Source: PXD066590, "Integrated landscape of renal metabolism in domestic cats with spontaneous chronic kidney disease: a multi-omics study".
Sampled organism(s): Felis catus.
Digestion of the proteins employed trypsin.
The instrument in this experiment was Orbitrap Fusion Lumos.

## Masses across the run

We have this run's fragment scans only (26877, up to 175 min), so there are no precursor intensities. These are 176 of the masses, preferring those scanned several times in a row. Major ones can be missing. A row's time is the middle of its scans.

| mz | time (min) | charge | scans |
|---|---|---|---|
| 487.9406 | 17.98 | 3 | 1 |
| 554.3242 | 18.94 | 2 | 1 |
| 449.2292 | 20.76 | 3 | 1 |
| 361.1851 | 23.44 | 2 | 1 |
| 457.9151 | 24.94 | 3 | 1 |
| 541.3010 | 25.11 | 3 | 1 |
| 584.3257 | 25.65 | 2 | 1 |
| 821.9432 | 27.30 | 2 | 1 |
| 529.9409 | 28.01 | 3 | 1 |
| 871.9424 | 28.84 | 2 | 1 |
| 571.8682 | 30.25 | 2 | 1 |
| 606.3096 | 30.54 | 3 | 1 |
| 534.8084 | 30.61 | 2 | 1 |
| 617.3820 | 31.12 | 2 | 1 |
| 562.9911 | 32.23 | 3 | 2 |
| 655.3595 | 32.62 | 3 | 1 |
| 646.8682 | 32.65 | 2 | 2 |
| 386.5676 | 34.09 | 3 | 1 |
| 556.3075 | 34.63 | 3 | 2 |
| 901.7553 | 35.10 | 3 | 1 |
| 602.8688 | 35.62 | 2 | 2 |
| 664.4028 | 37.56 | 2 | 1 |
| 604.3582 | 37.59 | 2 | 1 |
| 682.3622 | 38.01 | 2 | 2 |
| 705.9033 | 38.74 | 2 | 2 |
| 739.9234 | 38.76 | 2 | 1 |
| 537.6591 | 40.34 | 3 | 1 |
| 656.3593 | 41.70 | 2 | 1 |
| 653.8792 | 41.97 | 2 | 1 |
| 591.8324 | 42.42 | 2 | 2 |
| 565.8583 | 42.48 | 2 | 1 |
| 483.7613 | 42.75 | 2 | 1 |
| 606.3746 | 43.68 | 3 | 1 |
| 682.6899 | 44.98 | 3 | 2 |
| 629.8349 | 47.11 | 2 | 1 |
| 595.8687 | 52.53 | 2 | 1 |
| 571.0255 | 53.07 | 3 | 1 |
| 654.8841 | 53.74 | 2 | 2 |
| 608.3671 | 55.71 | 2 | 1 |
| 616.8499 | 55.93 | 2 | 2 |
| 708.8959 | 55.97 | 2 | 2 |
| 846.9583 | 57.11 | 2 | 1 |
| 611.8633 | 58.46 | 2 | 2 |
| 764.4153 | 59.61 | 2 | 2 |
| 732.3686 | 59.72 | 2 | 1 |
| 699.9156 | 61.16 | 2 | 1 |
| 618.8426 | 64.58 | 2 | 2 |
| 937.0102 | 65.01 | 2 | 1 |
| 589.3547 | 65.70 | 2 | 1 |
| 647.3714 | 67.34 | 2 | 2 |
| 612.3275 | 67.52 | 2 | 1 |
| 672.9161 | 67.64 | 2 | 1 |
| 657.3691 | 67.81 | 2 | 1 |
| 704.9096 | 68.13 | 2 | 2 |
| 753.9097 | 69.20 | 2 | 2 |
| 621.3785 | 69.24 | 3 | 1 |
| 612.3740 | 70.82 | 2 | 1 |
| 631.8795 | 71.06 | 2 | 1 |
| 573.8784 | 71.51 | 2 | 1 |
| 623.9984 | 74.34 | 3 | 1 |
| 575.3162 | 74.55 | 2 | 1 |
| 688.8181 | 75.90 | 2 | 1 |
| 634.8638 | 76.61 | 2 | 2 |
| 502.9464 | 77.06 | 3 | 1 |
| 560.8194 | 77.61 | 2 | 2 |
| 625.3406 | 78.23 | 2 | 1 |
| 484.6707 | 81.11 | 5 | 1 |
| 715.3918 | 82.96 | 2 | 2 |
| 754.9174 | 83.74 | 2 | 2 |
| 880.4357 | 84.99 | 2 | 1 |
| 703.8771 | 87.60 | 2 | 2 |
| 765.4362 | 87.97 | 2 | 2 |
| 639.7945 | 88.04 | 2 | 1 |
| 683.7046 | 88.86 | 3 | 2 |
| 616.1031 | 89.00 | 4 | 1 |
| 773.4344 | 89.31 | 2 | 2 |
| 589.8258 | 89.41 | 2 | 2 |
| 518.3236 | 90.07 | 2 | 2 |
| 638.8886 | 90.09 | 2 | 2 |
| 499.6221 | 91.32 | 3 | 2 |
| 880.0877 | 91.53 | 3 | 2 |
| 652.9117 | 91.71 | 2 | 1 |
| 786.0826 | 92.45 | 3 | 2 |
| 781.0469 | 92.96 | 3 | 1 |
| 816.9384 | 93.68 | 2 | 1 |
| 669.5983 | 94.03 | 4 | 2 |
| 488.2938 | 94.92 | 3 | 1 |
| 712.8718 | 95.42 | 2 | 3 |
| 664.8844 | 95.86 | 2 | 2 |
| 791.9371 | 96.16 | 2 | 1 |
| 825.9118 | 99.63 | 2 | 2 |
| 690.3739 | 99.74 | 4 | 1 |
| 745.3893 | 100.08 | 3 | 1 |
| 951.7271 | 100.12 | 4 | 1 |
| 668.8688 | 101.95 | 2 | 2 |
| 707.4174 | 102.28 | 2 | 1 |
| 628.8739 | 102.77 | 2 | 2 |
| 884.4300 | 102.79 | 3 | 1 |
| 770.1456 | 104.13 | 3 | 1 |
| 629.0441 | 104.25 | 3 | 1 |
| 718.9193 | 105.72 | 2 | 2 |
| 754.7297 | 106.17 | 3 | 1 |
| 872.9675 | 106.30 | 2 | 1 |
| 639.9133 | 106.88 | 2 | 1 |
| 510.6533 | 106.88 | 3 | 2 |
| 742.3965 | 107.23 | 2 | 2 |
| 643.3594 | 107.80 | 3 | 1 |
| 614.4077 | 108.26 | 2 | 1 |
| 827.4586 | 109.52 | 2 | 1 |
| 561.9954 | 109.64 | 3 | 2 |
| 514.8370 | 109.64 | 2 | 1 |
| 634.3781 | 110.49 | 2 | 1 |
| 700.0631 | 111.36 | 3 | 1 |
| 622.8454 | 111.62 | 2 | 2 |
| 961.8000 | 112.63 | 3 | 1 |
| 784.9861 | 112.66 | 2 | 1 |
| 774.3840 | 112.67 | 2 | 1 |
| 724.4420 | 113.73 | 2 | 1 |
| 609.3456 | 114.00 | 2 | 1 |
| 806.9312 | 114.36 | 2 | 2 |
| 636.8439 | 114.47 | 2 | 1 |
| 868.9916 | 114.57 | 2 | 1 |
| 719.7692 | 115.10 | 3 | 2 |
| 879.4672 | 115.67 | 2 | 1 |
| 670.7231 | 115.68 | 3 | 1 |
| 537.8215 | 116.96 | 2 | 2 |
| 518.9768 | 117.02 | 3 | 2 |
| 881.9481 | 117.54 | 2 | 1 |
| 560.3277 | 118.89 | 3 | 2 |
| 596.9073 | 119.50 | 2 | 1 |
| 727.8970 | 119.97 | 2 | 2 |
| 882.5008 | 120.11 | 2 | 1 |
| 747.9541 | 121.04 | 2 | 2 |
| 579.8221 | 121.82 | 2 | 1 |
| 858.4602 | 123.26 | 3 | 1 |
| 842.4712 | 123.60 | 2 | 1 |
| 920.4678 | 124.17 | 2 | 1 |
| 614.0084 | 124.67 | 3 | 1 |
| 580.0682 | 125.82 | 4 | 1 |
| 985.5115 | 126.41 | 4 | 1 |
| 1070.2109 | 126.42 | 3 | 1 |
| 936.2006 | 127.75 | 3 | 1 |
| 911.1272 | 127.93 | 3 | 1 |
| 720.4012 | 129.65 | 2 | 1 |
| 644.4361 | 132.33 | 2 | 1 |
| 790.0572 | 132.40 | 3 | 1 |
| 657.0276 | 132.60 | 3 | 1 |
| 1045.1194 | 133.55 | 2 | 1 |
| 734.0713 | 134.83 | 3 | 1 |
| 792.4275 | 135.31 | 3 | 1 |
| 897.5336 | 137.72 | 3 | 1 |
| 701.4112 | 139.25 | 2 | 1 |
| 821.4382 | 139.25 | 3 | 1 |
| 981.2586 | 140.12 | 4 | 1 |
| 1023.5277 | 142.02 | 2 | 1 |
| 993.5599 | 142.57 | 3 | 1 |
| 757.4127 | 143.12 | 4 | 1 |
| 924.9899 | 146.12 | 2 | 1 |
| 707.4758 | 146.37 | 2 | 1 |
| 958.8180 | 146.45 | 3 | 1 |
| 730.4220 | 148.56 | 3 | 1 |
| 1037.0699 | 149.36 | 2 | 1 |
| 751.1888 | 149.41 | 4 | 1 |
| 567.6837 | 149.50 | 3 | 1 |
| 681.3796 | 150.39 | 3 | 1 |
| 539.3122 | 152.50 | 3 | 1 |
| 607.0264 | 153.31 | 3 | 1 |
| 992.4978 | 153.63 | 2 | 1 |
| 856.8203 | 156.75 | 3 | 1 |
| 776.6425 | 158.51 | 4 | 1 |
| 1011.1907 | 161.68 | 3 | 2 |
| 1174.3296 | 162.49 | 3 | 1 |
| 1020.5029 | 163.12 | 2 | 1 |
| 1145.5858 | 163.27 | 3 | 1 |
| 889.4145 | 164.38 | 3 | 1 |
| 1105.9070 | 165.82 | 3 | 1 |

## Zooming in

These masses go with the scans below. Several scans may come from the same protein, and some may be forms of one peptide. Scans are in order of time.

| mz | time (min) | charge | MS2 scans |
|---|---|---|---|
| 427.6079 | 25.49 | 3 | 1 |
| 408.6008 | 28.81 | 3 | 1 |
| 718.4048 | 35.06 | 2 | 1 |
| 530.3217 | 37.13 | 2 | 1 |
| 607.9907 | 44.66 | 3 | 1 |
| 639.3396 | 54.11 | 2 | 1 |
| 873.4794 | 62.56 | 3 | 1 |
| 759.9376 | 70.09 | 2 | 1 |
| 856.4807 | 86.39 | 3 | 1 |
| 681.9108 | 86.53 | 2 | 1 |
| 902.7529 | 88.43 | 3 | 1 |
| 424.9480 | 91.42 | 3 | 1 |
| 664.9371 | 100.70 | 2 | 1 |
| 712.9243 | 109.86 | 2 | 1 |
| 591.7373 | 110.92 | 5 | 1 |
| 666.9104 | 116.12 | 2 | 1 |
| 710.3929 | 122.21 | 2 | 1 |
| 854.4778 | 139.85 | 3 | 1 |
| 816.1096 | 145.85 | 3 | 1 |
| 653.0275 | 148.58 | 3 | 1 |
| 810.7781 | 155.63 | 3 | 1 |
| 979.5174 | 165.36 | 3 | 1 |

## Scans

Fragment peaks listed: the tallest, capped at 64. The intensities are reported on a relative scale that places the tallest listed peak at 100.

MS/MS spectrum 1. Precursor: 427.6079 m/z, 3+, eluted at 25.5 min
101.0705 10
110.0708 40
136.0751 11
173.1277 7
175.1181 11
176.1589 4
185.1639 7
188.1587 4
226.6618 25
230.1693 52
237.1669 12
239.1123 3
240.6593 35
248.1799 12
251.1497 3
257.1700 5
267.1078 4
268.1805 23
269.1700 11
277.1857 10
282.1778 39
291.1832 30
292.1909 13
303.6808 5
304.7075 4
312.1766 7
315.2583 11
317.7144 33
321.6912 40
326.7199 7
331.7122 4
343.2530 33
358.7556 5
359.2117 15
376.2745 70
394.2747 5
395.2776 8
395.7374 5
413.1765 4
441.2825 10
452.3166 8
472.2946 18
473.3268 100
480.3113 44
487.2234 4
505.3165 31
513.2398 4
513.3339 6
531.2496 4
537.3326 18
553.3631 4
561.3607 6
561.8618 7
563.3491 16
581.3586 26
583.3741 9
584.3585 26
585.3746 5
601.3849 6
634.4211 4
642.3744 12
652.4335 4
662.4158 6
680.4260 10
Best candidate: [TMT6plex]-EPVPRPK[TMT6plex] [95%]
Peak annotations: whole tag = 230.1693 | y2 2+ = 237.1669 | b1 = 359.2117 | y1 = 376.2745 | b5-H2O 2+ = 395.7374 | y2 = 473.3268 | b3-H2O = 537.3326

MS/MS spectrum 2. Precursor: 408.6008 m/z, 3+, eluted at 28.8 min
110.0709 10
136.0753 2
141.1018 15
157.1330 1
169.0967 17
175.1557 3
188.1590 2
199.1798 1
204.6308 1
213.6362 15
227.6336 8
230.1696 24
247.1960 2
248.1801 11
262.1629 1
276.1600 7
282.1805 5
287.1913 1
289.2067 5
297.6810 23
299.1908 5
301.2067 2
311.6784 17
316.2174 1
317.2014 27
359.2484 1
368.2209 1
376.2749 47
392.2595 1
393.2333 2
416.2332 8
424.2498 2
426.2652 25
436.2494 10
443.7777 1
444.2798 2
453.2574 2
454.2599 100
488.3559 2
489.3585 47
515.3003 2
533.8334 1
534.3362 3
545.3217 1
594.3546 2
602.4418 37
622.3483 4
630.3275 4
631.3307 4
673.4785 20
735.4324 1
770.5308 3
Best candidate: [TMT6plex]-SHPALLK[TMT6plex] [99%]
Peak annotations: imm H = 110.0709 | int PA-CO = 141.1018 | int PA = 169.0967 | b2 2+ = 227.6336 | whole tag = 230.1696 | b3 2+ = 276.1600 | int PAL = 282.1805 | a1 = 289.2067 | b4 2+ = 311.6784 | b1 = 317.2014 | y1-NH3 = 359.2484 | b5 2+ = 368.2209 | y1 = 376.2749 | a2 = 426.2652 | b2-H2O = 436.2494 | b2 = 454.2599 | y2 = 489.3585 | a4 = 594.3546 | y3 = 602.4418 | b4 = 622.3483 | y4 = 673.4785 | b5 = 735.4324 | y5 = 770.5308

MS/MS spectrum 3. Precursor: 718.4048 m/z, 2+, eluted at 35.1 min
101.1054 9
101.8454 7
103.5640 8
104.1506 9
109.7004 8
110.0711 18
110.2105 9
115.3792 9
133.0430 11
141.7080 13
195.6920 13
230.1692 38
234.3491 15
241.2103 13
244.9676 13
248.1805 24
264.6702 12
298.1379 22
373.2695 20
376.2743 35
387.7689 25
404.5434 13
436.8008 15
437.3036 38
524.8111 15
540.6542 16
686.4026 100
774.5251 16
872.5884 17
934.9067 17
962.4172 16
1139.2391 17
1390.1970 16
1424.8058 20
Best candidate: unassigned

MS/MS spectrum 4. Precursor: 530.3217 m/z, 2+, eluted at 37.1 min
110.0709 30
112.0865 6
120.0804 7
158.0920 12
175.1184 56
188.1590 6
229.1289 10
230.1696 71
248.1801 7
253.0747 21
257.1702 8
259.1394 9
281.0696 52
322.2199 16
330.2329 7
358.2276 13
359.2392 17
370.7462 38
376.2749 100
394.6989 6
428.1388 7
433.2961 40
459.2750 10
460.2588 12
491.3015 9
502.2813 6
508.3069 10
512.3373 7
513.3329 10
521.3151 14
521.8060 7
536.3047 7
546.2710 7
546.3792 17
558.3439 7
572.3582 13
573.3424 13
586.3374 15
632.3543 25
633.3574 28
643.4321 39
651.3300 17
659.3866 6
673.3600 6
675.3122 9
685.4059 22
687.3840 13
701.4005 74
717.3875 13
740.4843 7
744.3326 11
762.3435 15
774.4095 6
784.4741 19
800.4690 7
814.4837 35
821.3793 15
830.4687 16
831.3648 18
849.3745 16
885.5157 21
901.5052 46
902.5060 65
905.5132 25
Best candidate: [TMT6plex]-QTLELAR [85%] / other [15%]
Peak annotations: imm R-NH3 = 112.0865 | y1-NH3 = 158.0920 | y1 = 175.1184 | y2-NH3 = 229.1289 | whole tag = 230.1696 | a1 = 330.2329 | b1 = 358.2276 | y3 = 359.2392 | b2 = 459.2750 | precursor-H2O 2+ = 521.3151 | precursor-NH3 2+ = 521.8060 | b3 = 572.3582 | b4 = 701.4005 | b5 = 814.4837 | b6 = 885.5157

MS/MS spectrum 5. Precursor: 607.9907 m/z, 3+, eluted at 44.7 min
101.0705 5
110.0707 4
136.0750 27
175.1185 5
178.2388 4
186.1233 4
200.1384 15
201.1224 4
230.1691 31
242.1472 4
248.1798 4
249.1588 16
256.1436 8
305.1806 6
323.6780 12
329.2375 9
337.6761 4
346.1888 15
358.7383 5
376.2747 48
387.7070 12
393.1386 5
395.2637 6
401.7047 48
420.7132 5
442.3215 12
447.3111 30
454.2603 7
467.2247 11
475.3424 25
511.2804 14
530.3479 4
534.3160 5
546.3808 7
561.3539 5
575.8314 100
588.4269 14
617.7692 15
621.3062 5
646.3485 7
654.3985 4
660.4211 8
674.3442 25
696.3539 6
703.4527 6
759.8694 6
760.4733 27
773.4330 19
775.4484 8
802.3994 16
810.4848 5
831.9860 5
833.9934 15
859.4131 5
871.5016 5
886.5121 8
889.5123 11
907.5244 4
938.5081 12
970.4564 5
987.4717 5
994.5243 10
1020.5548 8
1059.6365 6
Best candidate: [TMT6plex]-SHGYQMEGDLVK[TMT6plex] [99%]
Peak annotations: imm Q = 101.0705 | imm H = 110.0707 | imm Y = 136.0750 | whole tag = 230.1691 | b3 2+ = 256.1436 | b4 2+ = 337.6761 | y1 = 376.2747 | b5 2+ = 401.7047 | b2 = 454.2603 | b6 2+ = 467.2247 | y2 = 475.3424 | b3 = 511.2804 | y3 = 588.4269 | b9 2+ = 617.7692 | a4 = 646.3485 | b4 = 674.3442 | y4 = 703.4527 | y5 = 760.4733 | b5 = 802.3994 | y6-H2O = 871.5016 | y6 = 889.5123 | y7 = 1020.5548

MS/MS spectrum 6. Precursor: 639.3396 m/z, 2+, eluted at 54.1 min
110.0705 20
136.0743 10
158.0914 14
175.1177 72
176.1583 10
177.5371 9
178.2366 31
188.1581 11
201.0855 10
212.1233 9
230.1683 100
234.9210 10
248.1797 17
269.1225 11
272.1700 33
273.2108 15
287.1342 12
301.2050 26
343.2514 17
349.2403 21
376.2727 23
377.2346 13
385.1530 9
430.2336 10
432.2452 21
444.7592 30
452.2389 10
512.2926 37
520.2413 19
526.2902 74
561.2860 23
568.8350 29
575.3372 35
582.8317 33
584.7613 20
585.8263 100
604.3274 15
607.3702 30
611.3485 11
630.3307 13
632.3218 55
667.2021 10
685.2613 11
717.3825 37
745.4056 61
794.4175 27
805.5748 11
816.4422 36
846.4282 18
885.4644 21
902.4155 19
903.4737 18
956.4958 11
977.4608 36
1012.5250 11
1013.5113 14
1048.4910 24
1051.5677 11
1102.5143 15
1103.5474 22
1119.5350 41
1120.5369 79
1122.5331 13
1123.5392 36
Best candidate: [TMT6plex]-AMEALASAER [99%]
Peak annotations: y1-NH3 = 158.0914 | y1 = 175.1177 | whole tag = 230.1683 | a1 = 273.2108 | y2-NH3 = 287.1342 | b1 = 301.2050 | b2 = 432.2452 | b3 = 561.2860 | a4 = 604.3274 | precursor-H2O 2+ = 630.3307 | b4 = 632.3218 | y7 = 717.3825 | b5 = 745.4056 | b6 = 816.4422 | y8 = 846.4282 | b7-H2O = 885.4644 | b7 = 903.4737 | b8-H2O = 956.4958 | y9 = 977.4608 | b9 = 1103.5474

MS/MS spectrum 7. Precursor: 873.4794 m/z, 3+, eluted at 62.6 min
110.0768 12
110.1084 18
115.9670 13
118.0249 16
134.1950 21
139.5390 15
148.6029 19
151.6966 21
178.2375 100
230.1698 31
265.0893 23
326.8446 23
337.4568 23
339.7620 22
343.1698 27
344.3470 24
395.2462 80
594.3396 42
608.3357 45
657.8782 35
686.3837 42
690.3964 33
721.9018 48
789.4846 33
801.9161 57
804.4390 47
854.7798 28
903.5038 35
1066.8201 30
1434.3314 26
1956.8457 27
Best candidate: [TMT6plex]-SK[TMT6plex]DPNSQVGAC[Carbamidomethyl]IVNAENK[TMT6plex] [99%]
Peak annotations: whole tag = 230.1698 | b3 2+ = 395.2462 | b7 2+ = 608.3357 | b8 2+ = 657.8782 | b9 2+ = 686.3837 | y4 = 690.3964 | b10 2+ = 721.9018 | b3 = 789.4846 | b11 2+ = 801.9161 | y5 = 804.4390 | y6 = 903.5038

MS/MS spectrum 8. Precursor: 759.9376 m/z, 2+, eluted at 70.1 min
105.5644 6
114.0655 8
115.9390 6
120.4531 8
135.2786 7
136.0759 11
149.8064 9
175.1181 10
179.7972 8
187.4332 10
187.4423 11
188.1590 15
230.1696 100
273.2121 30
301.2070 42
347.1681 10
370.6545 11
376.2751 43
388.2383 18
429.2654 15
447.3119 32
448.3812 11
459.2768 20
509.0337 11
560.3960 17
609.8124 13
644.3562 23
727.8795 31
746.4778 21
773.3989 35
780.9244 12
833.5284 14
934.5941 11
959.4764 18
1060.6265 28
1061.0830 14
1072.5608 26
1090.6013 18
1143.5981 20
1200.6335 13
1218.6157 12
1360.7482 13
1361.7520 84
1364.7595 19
Best candidate: [TMT6plex]-AQSQEWLAK[TMT6plex] [99%]
Peak annotations: whole tag = 230.1696 | a1 = 273.2121 | b1 = 301.2070 | y1 = 376.2751 | b2 = 429.2654 | y2 = 447.3119 | y3 = 560.3960 | b4 = 644.3562 | y4 = 746.4778 | b5 = 773.3989 | b6 = 959.4764 | b7 = 1072.5608 | y7 = 1090.6013 | b8 = 1143.5981

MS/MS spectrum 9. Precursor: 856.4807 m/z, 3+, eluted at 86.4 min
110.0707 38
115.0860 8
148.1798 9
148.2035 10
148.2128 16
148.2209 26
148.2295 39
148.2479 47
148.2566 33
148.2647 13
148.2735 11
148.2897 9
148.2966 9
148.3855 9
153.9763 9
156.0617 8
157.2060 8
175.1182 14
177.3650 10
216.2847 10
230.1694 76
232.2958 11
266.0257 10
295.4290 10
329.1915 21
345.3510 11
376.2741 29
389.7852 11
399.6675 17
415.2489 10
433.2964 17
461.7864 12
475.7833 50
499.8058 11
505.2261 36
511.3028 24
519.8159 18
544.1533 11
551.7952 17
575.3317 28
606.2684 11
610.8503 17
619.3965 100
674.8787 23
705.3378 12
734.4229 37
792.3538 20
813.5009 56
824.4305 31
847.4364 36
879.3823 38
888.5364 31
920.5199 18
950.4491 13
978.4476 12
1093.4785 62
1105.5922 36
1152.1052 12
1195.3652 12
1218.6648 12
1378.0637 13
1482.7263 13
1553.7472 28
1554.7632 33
Best candidate: [TMT6plex]-VLQATAHAQAQLGC[Carbamidomethyl]PVIIHPGR at M+1 [90%]
Peak annotations: imm H = 110.0707 | y1 = 175.1182 | whole tag = 230.1694 | y3 = 329.1915 | b7 2+ = 475.7833 | b8 2+ = 511.3028 | b9 2+ = 575.3317 | b10 2+ = 610.8503 | b11 2+ = 674.8787 | b6 = 813.5009 | y8 = 888.5364 | y10 = 1105.5922 | y11 = 1218.6648

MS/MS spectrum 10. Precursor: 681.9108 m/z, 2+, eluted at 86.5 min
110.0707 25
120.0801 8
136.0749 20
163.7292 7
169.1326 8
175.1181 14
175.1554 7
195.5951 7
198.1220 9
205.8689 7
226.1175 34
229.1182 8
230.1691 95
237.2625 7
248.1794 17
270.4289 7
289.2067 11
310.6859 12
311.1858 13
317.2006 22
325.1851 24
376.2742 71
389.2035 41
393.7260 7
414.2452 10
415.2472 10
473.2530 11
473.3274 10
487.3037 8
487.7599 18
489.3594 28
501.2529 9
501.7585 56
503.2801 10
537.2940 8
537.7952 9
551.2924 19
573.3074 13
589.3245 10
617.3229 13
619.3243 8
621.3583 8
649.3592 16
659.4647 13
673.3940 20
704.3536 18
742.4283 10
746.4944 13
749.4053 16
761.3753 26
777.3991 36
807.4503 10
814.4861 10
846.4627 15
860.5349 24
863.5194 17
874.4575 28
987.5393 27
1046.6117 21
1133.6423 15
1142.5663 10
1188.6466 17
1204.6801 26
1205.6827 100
Best candidate: [TMT6plex]-SWNSGIIK[TMT6plex] [99%]
Peak annotations: whole tag = 230.1691 | a1 = 289.2067 | b1 = 317.2006 | y1 = 376.2742 | y2 = 489.3594 | b2 = 503.2801 | a3 = 589.3245 | b3 = 617.3229 | y4 = 659.4647 | precursor-NH3 2+ = 673.3940 | b4 = 704.3536 | y5 = 746.4944 | b5 = 761.3753 | a6 = 846.4627 | y6 = 860.5349 | b6 = 874.4575 | b7 = 987.5393 | y7 = 1046.6117

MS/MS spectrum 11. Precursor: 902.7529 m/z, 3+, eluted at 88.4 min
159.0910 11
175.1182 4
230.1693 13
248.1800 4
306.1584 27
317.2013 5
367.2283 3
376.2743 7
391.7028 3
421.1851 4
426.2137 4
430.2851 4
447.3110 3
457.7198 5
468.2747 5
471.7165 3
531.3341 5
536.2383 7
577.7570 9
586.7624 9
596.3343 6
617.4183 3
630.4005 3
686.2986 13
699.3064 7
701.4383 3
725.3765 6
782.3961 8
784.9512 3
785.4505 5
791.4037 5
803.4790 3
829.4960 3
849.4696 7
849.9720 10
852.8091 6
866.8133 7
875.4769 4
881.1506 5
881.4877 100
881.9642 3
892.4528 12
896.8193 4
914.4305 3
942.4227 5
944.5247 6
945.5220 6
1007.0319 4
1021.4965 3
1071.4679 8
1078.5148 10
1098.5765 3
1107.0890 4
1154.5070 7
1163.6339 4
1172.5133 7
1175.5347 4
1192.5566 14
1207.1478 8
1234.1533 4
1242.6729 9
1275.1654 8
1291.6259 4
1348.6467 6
Best candidate: [TMT6plex]-HTQEGC[Carbamidomethyl]ETWGVNGETGTLVDMR [99%]
Peak annotations: imm W = 159.0910 | y1 = 175.1182 | whole tag = 230.1693 | y2 = 306.1584 | b1 = 367.2283 | b5 2+ = 391.7028 | y3 = 421.1851 | b2 = 468.2747 | b6 2+ = 471.7165 | b7 2+ = 536.2383 | b8-H2O 2+ = 577.7570 | b8 2+ = 586.7624 | b3 = 596.3343 | b10-H2O 2+ = 699.3064 | b4 = 725.3765 | b5 = 782.3961 | y7 = 791.4037 | y8 = 892.4528 | a6 = 914.4305 | b6 = 942.4227 | y9 = 1021.4965 | b7 = 1071.4679 | y10 = 1078.5148 | b8-H2O = 1154.5070 | b8 = 1172.5133 | y11-NH3 = 1175.5347 | y11 = 1192.5566 | y12 = 1291.6259 | y13 = 1348.6467

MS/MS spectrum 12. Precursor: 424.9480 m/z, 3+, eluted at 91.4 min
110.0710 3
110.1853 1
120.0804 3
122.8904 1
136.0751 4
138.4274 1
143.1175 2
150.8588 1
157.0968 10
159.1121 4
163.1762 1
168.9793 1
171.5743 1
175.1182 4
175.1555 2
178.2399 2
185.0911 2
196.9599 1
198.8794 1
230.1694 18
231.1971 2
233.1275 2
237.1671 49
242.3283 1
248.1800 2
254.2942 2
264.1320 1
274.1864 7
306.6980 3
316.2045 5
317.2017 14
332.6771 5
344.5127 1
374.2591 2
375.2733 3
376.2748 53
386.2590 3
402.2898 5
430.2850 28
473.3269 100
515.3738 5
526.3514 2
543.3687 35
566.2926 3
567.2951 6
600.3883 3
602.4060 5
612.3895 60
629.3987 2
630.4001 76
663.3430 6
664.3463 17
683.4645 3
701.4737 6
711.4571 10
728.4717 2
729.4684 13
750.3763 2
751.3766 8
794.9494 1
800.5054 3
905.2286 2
Best candidate: [TMT6plex]-SLLSVAPK[TMT6plex] [99%]
Peak annotations: whole tag = 230.1694 | y2 2+ = 237.1671 | b1 = 317.2017 | y1 = 376.2748 | a2 = 402.2898 | b2 = 430.2850 | y2 = 473.3269 | a3 = 515.3738 | y3-H2O = 526.3514 | b3 = 543.3687 | a4 = 602.4060 | b4-H2O = 612.3895 | b4 = 630.4001 | a5 = 701.4737 | b5-H2O = 711.4571 | b5 = 729.4684 | b6 = 800.5054

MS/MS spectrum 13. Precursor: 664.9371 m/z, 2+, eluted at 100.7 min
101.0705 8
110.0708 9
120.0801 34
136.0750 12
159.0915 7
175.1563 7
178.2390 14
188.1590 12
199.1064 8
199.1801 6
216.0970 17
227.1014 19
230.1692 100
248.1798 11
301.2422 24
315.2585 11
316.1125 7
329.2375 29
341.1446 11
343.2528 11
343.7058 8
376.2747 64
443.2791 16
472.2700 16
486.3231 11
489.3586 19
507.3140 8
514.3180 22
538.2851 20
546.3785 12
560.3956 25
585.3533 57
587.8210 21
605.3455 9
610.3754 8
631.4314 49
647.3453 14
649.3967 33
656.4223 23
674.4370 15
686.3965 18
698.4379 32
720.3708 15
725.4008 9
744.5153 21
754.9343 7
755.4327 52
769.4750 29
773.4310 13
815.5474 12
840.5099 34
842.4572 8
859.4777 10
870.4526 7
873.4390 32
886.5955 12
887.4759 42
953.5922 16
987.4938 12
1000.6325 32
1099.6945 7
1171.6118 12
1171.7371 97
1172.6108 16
Best candidate: [TMT6plex]-VLVNNALK[TMT6plex] [99%]
Peak annotations: whole tag = 230.1692 | a1 = 301.2422 | b1 = 329.2375 | y1 = 376.2747 | y2 = 489.3586 | y3 = 560.3956 | precursor-NH3 2+ = 656.4223 | y4 = 674.4370 | b5 = 769.4750 | b6 = 840.5099 | b7 = 953.5922 | y7 = 1000.6325
Probable co-eluting peptide: [TMT6plex]-IFDDAYK[TMT6plex] [z=2] - b3 = 605.3455 | y3 = 610.3754 | b4 = 720.3708 | y4 = 725.4008 | y6 = 987.4938

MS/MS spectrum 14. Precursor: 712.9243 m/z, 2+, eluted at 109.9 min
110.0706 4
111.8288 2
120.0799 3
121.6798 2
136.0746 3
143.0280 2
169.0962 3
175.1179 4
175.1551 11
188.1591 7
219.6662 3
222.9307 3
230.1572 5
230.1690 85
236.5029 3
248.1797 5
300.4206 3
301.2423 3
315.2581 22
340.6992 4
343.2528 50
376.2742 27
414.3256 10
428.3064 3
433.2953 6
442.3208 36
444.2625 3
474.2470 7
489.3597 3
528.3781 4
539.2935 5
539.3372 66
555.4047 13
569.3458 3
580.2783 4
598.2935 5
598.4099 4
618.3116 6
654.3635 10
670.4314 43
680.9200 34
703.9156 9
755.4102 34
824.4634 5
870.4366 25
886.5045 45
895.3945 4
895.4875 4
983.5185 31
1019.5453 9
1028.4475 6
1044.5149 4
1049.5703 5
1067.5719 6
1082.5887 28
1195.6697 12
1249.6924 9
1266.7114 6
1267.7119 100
Best candidate: [TMT6plex]-LVLDTDYK[TMT6plex] [99%]
Peak annotations: imm Y = 136.0746 | whole tag = 230.1690 | a1 = 315.2581 | b1 = 343.2528 | y1 = 376.2742 | a2 = 414.3256 | b2 = 442.3208 | y2 = 539.3372 | b3 = 555.4047 | y3 = 654.3635 | b4 = 670.4314 | precursor-H2O 2+ = 703.9156 | y4 = 755.4102 | y5 = 870.4366 | b6 = 886.5045 | y6 = 983.5185 | b7 = 1049.5703 | y7 = 1082.5887

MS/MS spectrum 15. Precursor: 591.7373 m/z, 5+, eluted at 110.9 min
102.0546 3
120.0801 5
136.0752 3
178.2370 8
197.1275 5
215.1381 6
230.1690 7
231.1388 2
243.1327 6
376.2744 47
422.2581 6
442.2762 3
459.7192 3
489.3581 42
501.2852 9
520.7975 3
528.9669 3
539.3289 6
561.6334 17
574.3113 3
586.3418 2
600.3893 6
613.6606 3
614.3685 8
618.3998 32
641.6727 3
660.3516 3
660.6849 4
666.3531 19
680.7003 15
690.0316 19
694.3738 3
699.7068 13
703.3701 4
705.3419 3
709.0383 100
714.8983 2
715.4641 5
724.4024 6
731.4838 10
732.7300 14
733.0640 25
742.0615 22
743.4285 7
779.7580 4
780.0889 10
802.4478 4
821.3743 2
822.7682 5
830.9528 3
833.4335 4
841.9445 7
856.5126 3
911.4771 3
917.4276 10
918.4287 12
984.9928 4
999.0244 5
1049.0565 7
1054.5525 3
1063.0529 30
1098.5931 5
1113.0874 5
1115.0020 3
Best candidate: [TMT6plex]-IVSRPEELREEDVGTGAGVLEIK[TMT6plex] [90%]
Peak annotations: imm E = 102.0546 | int EL-CO = 215.1381 | whole tag = 230.1690 | int EL = 243.1327 | y1 = 376.2744 | y2 = 489.3581 | b7 2+ = 520.7975 | b12 3+ = 561.6334 | y3-H2O = 600.3893 | b14 3+ = 613.6606 | y3 = 618.3998 | b16 3+ = 666.3531 | b17 3+ = 690.0316 | b18 3+ = 709.0383 | y4 = 731.4838 | b19 3+ = 742.0615 | b20 3+ = 779.7580 | b20 3+ isotope = 780.0889 | b21 3+ = 822.7682 | b12-NH3 2+ = 833.4335 | b12 2+ = 841.9445 | b14-NH3 2+ = 911.4771 | b16 2+ = 999.0244 | b18 2+ = 1063.0529

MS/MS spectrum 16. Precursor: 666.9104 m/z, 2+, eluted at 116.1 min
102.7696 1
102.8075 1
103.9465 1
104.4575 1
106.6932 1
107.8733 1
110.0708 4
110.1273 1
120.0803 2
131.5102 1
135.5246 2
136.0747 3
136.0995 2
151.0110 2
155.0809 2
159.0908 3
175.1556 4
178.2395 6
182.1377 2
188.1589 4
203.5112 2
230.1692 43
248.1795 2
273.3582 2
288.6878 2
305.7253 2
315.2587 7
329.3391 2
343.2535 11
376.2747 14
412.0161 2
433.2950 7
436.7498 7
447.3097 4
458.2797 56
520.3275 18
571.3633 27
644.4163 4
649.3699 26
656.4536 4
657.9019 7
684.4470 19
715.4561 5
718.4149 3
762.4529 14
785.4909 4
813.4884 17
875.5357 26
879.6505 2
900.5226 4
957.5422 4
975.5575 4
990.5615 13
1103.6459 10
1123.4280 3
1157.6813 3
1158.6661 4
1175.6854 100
Best candidate: [TMT6plex]-LDLIESGK[TMT6plex] [99%]
Peak annotations: whole tag = 230.1692 | a1 = 315.2587 | b1 = 343.2535 | y1 = 376.2747 | y2 = 433.2950 | b2 = 458.2797 | y3 = 520.3275 | b3 = 571.3633 | y4 = 649.3699 | a4 = 656.4536 | precursor-H2O 2+ = 657.9019 | b4 = 684.4470 | y5 = 762.4529 | a5 = 785.4909 | b5 = 813.4884 | y6 = 875.5357 | b6 = 900.5226 | b7 = 957.5422 | y7 = 990.5615

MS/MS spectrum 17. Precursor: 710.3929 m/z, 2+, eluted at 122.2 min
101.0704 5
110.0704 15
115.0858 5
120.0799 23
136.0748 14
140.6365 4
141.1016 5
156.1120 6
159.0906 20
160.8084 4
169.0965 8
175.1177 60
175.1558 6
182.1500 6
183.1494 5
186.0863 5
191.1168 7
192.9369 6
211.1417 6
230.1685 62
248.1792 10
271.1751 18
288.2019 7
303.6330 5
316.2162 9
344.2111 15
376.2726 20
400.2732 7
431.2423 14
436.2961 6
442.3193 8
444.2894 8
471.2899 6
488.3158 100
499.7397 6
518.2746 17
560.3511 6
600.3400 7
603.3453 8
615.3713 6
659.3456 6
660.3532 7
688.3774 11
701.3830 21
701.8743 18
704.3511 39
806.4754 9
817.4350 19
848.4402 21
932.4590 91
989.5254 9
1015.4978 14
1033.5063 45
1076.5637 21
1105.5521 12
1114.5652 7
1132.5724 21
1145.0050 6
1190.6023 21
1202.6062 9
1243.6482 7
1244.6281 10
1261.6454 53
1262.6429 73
Best candidate: [TMT6plex]-NSSWLDTVIR [99%]
Peak annotations: imm W = 159.0906 | y1 = 175.1177 | whole tag = 230.1685 | y2-NH3 = 271.1751 | y2 = 288.2019 | a1 = 316.2162 | b1 = 344.2111 | b2 = 431.2423 | y4-NH3 = 471.2899 | y4 = 488.3158 | b3 = 518.2746 | y5 = 603.3453 | precursor-H2O 2+ = 701.3830 | precursor-NH3 2+ = 701.8743 | b4 = 704.3511 | b5 = 817.4350 | b6 = 932.4590 | y8 = 989.5254 | b7-H2O = 1015.4978 | b7 = 1033.5063 | y9 = 1076.5637 | b8-H2O = 1114.5652 | b8 = 1132.5724

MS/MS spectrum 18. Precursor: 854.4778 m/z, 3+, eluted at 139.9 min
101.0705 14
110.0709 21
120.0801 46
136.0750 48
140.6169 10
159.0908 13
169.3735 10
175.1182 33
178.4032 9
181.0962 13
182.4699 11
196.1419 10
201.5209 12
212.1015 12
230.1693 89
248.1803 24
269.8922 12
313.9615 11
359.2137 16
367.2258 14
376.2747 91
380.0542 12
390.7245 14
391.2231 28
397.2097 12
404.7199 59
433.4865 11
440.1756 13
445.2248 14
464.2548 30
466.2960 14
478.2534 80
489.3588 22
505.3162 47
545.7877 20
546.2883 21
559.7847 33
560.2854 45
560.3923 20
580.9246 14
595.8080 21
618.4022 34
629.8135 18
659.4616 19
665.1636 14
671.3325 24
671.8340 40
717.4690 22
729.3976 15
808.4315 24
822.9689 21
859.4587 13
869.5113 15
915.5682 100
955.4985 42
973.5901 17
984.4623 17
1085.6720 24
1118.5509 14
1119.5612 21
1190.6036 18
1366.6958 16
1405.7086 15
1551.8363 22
Best candidate: [TMT6plex]-HVGGPMFYASTVGLPTVLEK[TMT6plex] [99%]
Peak annotations: imm H = 110.0709 | imm F = 120.0801 | imm Y = 136.0750 | int GGP = 212.1015 | whole tag = 230.1693 | b1 = 367.2258 | y1 = 376.2747 | b6 2+ = 404.7199 | b2 = 466.2960 | b7 2+ = 478.2534 | y2 = 505.3162 | b8 2+ = 559.7847 | b8 2+ isotope = 560.2854 | y3 = 618.4022 | b10-H2O 2+ = 629.8135 | y4 = 717.4690 | b6 = 808.4315 | y6 = 915.5682 | b7 = 955.4985 | y8 = 1085.6720

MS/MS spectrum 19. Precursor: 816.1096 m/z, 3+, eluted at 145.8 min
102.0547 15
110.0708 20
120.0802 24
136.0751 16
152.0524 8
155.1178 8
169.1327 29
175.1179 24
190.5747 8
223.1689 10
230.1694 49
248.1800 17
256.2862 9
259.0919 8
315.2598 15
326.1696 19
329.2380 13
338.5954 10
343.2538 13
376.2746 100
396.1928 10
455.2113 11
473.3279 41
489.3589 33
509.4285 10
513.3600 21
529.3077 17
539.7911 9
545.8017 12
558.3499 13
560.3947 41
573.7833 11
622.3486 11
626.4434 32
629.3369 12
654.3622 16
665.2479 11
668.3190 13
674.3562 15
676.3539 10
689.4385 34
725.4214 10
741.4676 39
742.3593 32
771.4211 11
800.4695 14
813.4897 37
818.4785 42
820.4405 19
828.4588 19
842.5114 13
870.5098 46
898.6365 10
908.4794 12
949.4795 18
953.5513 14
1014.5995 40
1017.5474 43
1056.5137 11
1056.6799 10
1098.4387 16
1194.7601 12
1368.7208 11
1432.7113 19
Best candidate: [TMT6plex]-LGILDEM[Oxidation]VNSDPVEEAIK[TMT6plex] [99%]
Peak annotations: imm E = 102.0547 | whole tag = 230.1694 | int EE = 259.0919 | a1 = 315.2598 | int PVE = 326.1696 | b1 = 343.2538 | y1 = 376.2746 | int PVEE = 455.2113 | y2 = 489.3589 | b3 = 513.3600 | y3 = 560.3947 | b4 = 626.4434 | y4 = 689.4385 | b5 = 741.4676 | y5-H2O = 800.4695 | y5 = 818.4785 | a6 = 842.5114 | b6 = 870.5098 | b7-CH4SO = 953.5513 | y7 = 1014.5995 | b7 = 1017.5474 | b11-CH4SO = 1368.7208 | b11 = 1432.7113

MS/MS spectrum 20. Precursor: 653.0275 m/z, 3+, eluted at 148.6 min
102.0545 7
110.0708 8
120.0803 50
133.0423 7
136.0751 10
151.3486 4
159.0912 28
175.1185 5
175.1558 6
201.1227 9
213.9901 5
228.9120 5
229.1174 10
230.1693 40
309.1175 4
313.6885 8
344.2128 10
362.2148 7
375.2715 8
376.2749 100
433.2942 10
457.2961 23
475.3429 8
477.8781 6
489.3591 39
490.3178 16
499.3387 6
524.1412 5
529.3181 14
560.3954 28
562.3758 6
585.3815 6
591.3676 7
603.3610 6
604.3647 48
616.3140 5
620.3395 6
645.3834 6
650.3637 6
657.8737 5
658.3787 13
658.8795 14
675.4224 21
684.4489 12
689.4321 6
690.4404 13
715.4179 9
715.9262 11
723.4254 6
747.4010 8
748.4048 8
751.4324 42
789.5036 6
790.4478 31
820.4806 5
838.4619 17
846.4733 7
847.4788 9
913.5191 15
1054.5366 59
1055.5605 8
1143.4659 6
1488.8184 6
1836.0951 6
Best candidate: [TMT6plex]-NLFFSTDIDDAIK[TMT6plex] [99%]
Peak annotations: imm F = 120.0803 | int DI-CO = 201.1227 | int DI = 229.1174 | whole tag = 230.1693 | b1 = 344.2128 | y1 = 376.2749 | b2 = 457.2961 | y2 = 489.3591 | y3 = 560.3954 | b3 = 604.3647 | y4 = 675.4224 | b4 = 751.4324 | y5 = 790.4478 | b5 = 838.4619 | b7 = 1054.5366

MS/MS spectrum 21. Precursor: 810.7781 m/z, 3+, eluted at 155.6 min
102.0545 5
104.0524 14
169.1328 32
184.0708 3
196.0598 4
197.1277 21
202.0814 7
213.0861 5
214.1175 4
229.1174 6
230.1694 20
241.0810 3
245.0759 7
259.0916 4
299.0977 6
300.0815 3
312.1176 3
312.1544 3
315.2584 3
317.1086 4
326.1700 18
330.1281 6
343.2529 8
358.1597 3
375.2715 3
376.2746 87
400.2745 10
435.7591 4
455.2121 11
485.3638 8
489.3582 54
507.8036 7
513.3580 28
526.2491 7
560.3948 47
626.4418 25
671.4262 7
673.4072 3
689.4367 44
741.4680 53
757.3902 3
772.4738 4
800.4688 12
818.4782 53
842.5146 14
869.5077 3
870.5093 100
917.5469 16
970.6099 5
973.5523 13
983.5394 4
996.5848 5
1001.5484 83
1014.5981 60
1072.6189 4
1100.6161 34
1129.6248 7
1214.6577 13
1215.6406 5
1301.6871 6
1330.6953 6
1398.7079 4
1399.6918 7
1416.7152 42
Against scan 19, the neutral mass is about 15.99 Da lighter. Recurring here: scan 19's b5, b6, y1, y2, y3, y4, y5 and y7. Shifted by that mass: scan 19's b7 to 1001.5484, b11 to 1416.7152.
Best candidate: [TMT6plex]-LGILDEMVNSDPVEEAIK[TMT6plex] [99%]
Peak annotations: imm E = 102.0545 | imm M = 104.0524 | int PV-CO = 169.1328 | int NS-H2O = 184.0708 | int PV = 197.1277 | int NS = 202.0814 | int DP = 213.0861 | int VN = 214.1175 | int LD = 229.1174 | whole tag = 230.1694 | int EE-H2O = 241.0810 | int DE = 245.0759 | int EE = 259.0916 | int NSD-H2O = 299.0977 | int EEA-H2O = 312.1176 | int DPV = 312.1544 | a1 = 315.2584 | int NSD = 317.1086 | int PVE = 326.1700 | int EEA = 330.1281 | b1 = 343.2529 | int LDE = 358.1597 | y1 = 376.2746 | b2 = 400.2745 | int PVEE = 455.2121 | a3 = 485.3638 | y2 = 489.3582 | y7 2+ = 507.8036 | b3 = 513.3580 | int PVEEA = 526.2491 | y3 = 560.3948 | b4 = 626.4418 | y4-H2O = 671.4262 | y4 = 689.4367 | b5 = 741.4680 | y5-H2O = 800.4688 | y5 = 818.4782 | a6 = 842.5146 | b6 = 870.5093 | y6 = 917.5469 | a7 = 973.5523 | b7-H2O = 983.5394 | y7-H2O = 996.5848 | b7 = 1001.5484 | y7 = 1014.5981 | a8 = 1072.6189 | b8 = 1100.6161 | y8 = 1129.6248 | b9 = 1214.6577 | b9 isotope = 1215.6406 | b10 = 1301.6871 | y10 = 1330.6953 | b11-H2O = 1398.7079 | b11-NH3 = 1399.6918 | b11 = 1416.7152

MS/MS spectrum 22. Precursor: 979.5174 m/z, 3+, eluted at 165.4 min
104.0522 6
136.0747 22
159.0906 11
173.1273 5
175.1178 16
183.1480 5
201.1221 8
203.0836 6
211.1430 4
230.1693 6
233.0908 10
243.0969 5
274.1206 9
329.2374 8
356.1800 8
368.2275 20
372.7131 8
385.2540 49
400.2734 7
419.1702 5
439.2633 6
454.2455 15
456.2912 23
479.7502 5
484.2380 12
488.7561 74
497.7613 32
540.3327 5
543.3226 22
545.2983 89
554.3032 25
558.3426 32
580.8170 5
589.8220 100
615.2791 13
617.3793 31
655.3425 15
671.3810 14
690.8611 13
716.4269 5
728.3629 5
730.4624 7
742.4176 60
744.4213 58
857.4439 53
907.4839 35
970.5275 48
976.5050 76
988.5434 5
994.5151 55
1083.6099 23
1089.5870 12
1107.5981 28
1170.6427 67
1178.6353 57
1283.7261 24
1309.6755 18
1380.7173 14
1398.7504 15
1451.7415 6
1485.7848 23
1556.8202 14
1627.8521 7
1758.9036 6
Best candidate: [TMT6plex]-VAGTWYSLAMAASDISLLDAQSAPLR [99%]
Peak annotations: imm M = 104.0522 | imm Y = 136.0747 | imm W = 159.0906 | int SL-CO = 173.1273 | y1 = 175.1178 | int PL-CO = 183.1480 | int SL = 201.1221 | int AM = 203.0836 | int PL = 211.1430 | whole tag = 230.1693 | int AMA = 274.1206 | b1 = 329.2374 | y3-NH3 = 368.2275 | y3 = 385.2540 | b2 = 400.2734 | y4-NH3 = 439.2633 | y4 = 456.2912 | b4-H2O = 540.3327 | y5 = 543.3226 | b4 = 558.3426 | y6 = 671.3810 | a5 = 716.4269 | y7 = 742.4176 | b5 = 744.4213 | y8 = 857.4439 | b6 = 907.4839 | y9 = 970.5275 | b7-H2O = 976.5050 | b7 = 994.5151 | y10 = 1083.6099 | b8-H2O = 1089.5870 | b8 = 1107.5981 | y11 = 1170.6427 | b9 = 1178.6353 | y12 = 1283.7261 | b10 = 1309.6755 | b11 = 1380.7173 | y13 = 1398.7504 | b12 = 1451.7415 | y14 = 1485.7848 | y15 = 1556.8202 | y16 = 1627.8521 | y17 = 1758.9036

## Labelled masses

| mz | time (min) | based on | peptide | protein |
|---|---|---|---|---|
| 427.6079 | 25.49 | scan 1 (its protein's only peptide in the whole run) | [TMT6plex]-EPVPRPK[TMT6plex] | CFAP70 (rests on one peptide) |
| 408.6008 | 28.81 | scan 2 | [TMT6plex]-SHPALLK[TMT6plex] | ABAT |
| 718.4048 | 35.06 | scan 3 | unlabelled | - |
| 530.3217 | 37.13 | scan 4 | [TMT6plex]-QTLELAR | - |
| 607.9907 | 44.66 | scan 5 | [TMT6plex]-SHGYQMEGDLVK[TMT6plex] | MGAM |
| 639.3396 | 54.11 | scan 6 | [TMT6plex]-AMEALASAER | RRBP1 |
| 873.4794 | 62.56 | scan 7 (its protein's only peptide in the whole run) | [TMT6plex]-SK[TMT6plex]DPNSQVGAC[Carbamidomethyl]IVNAENK[TMT6plex] | DCTD (rests on one peptide) |
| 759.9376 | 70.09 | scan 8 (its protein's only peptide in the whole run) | [TMT6plex]-AQSQEWLAK[TMT6plex] | Bone marrow stromal antigen 2 (F8R0X8) (rests on one peptide) |
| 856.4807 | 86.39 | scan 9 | [TMT6plex]-VLQATAHAQAQLGC[Carbamidomethyl]PVIIHPGR at M+1 | PTER |
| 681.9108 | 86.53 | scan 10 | [TMT6plex]-SWNSGIIK[TMT6plex] | MICOS complex subunit MIC13 (A0ABI7ZTI4) |
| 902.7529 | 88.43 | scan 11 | [TMT6plex]-HTQEGC[Carbamidomethyl]ETWGVNGETGTLVDMR | CCT3 |
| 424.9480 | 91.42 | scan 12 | [TMT6plex]-SLLSVAPK[TMT6plex] | ABAT |
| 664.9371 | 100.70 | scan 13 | [TMT6plex]-VLVNNALK[TMT6plex] | SUN1 |
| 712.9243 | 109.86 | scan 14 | [TMT6plex]-LVLDTDYK[TMT6plex] | LGB of Bos taurus, a contaminant |
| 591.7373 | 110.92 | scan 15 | [TMT6plex]-IVSRPEELREEDVGTGAGVLEIK[TMT6plex] | CCT3 |
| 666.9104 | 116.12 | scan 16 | [TMT6plex]-LDLIESGK[TMT6plex] | ALDH1A1 |
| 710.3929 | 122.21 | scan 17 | [TMT6plex]-NSSWLDTVIR | DLAT |
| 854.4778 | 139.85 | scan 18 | [TMT6plex]-HVGGPMFYASTVGLPTVLEK[TMT6plex] | EHHADH |
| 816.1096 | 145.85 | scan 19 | [TMT6plex]-LGILDEM[Oxidation]VNSDPVEEAIK[TMT6plex] | EHHADH |
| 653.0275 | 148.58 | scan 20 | [TMT6plex]-NLFFSTDIDDAIK[TMT6plex] | UGDH |
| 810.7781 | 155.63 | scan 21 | [TMT6plex]-LGILDEMVNSDPVEEAIK[TMT6plex] | EHHADH |
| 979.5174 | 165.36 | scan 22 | [TMT6plex]-VAGTWYSLAMAASDISLLDAQSAPLR | LGB of Bos taurus, a contaminant |

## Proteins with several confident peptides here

- Scans 2 and 12: 2 peptides of 4-aminobutyrate aminotransferase, mitochondrial (ABAT, A0ABI7WQ92). These scans cover residues 108-114 and 146-153 of its 500 residues.
- Scans 11 and 15: 2 peptides of T-complex protein 1 subunit gamma (CCT3, A0ABI7XF76). These scans cover residues 331-353 and 470-491 of its 545 residues.
- Scans 14 and 22: 2 peptides of Beta-lactoglobulin (LGB, P02754, Bos taurus), a common contaminant. These scans cover residues 31-56 and 109-116 of its 178 residues.
- Scans 18, 19 and 21: 2 peptides of Peroxisomal bifunctional enzyme (EHHADH, A0ABI8A615). These scans cover residues 249-266 and 742-761 of its 806 residues.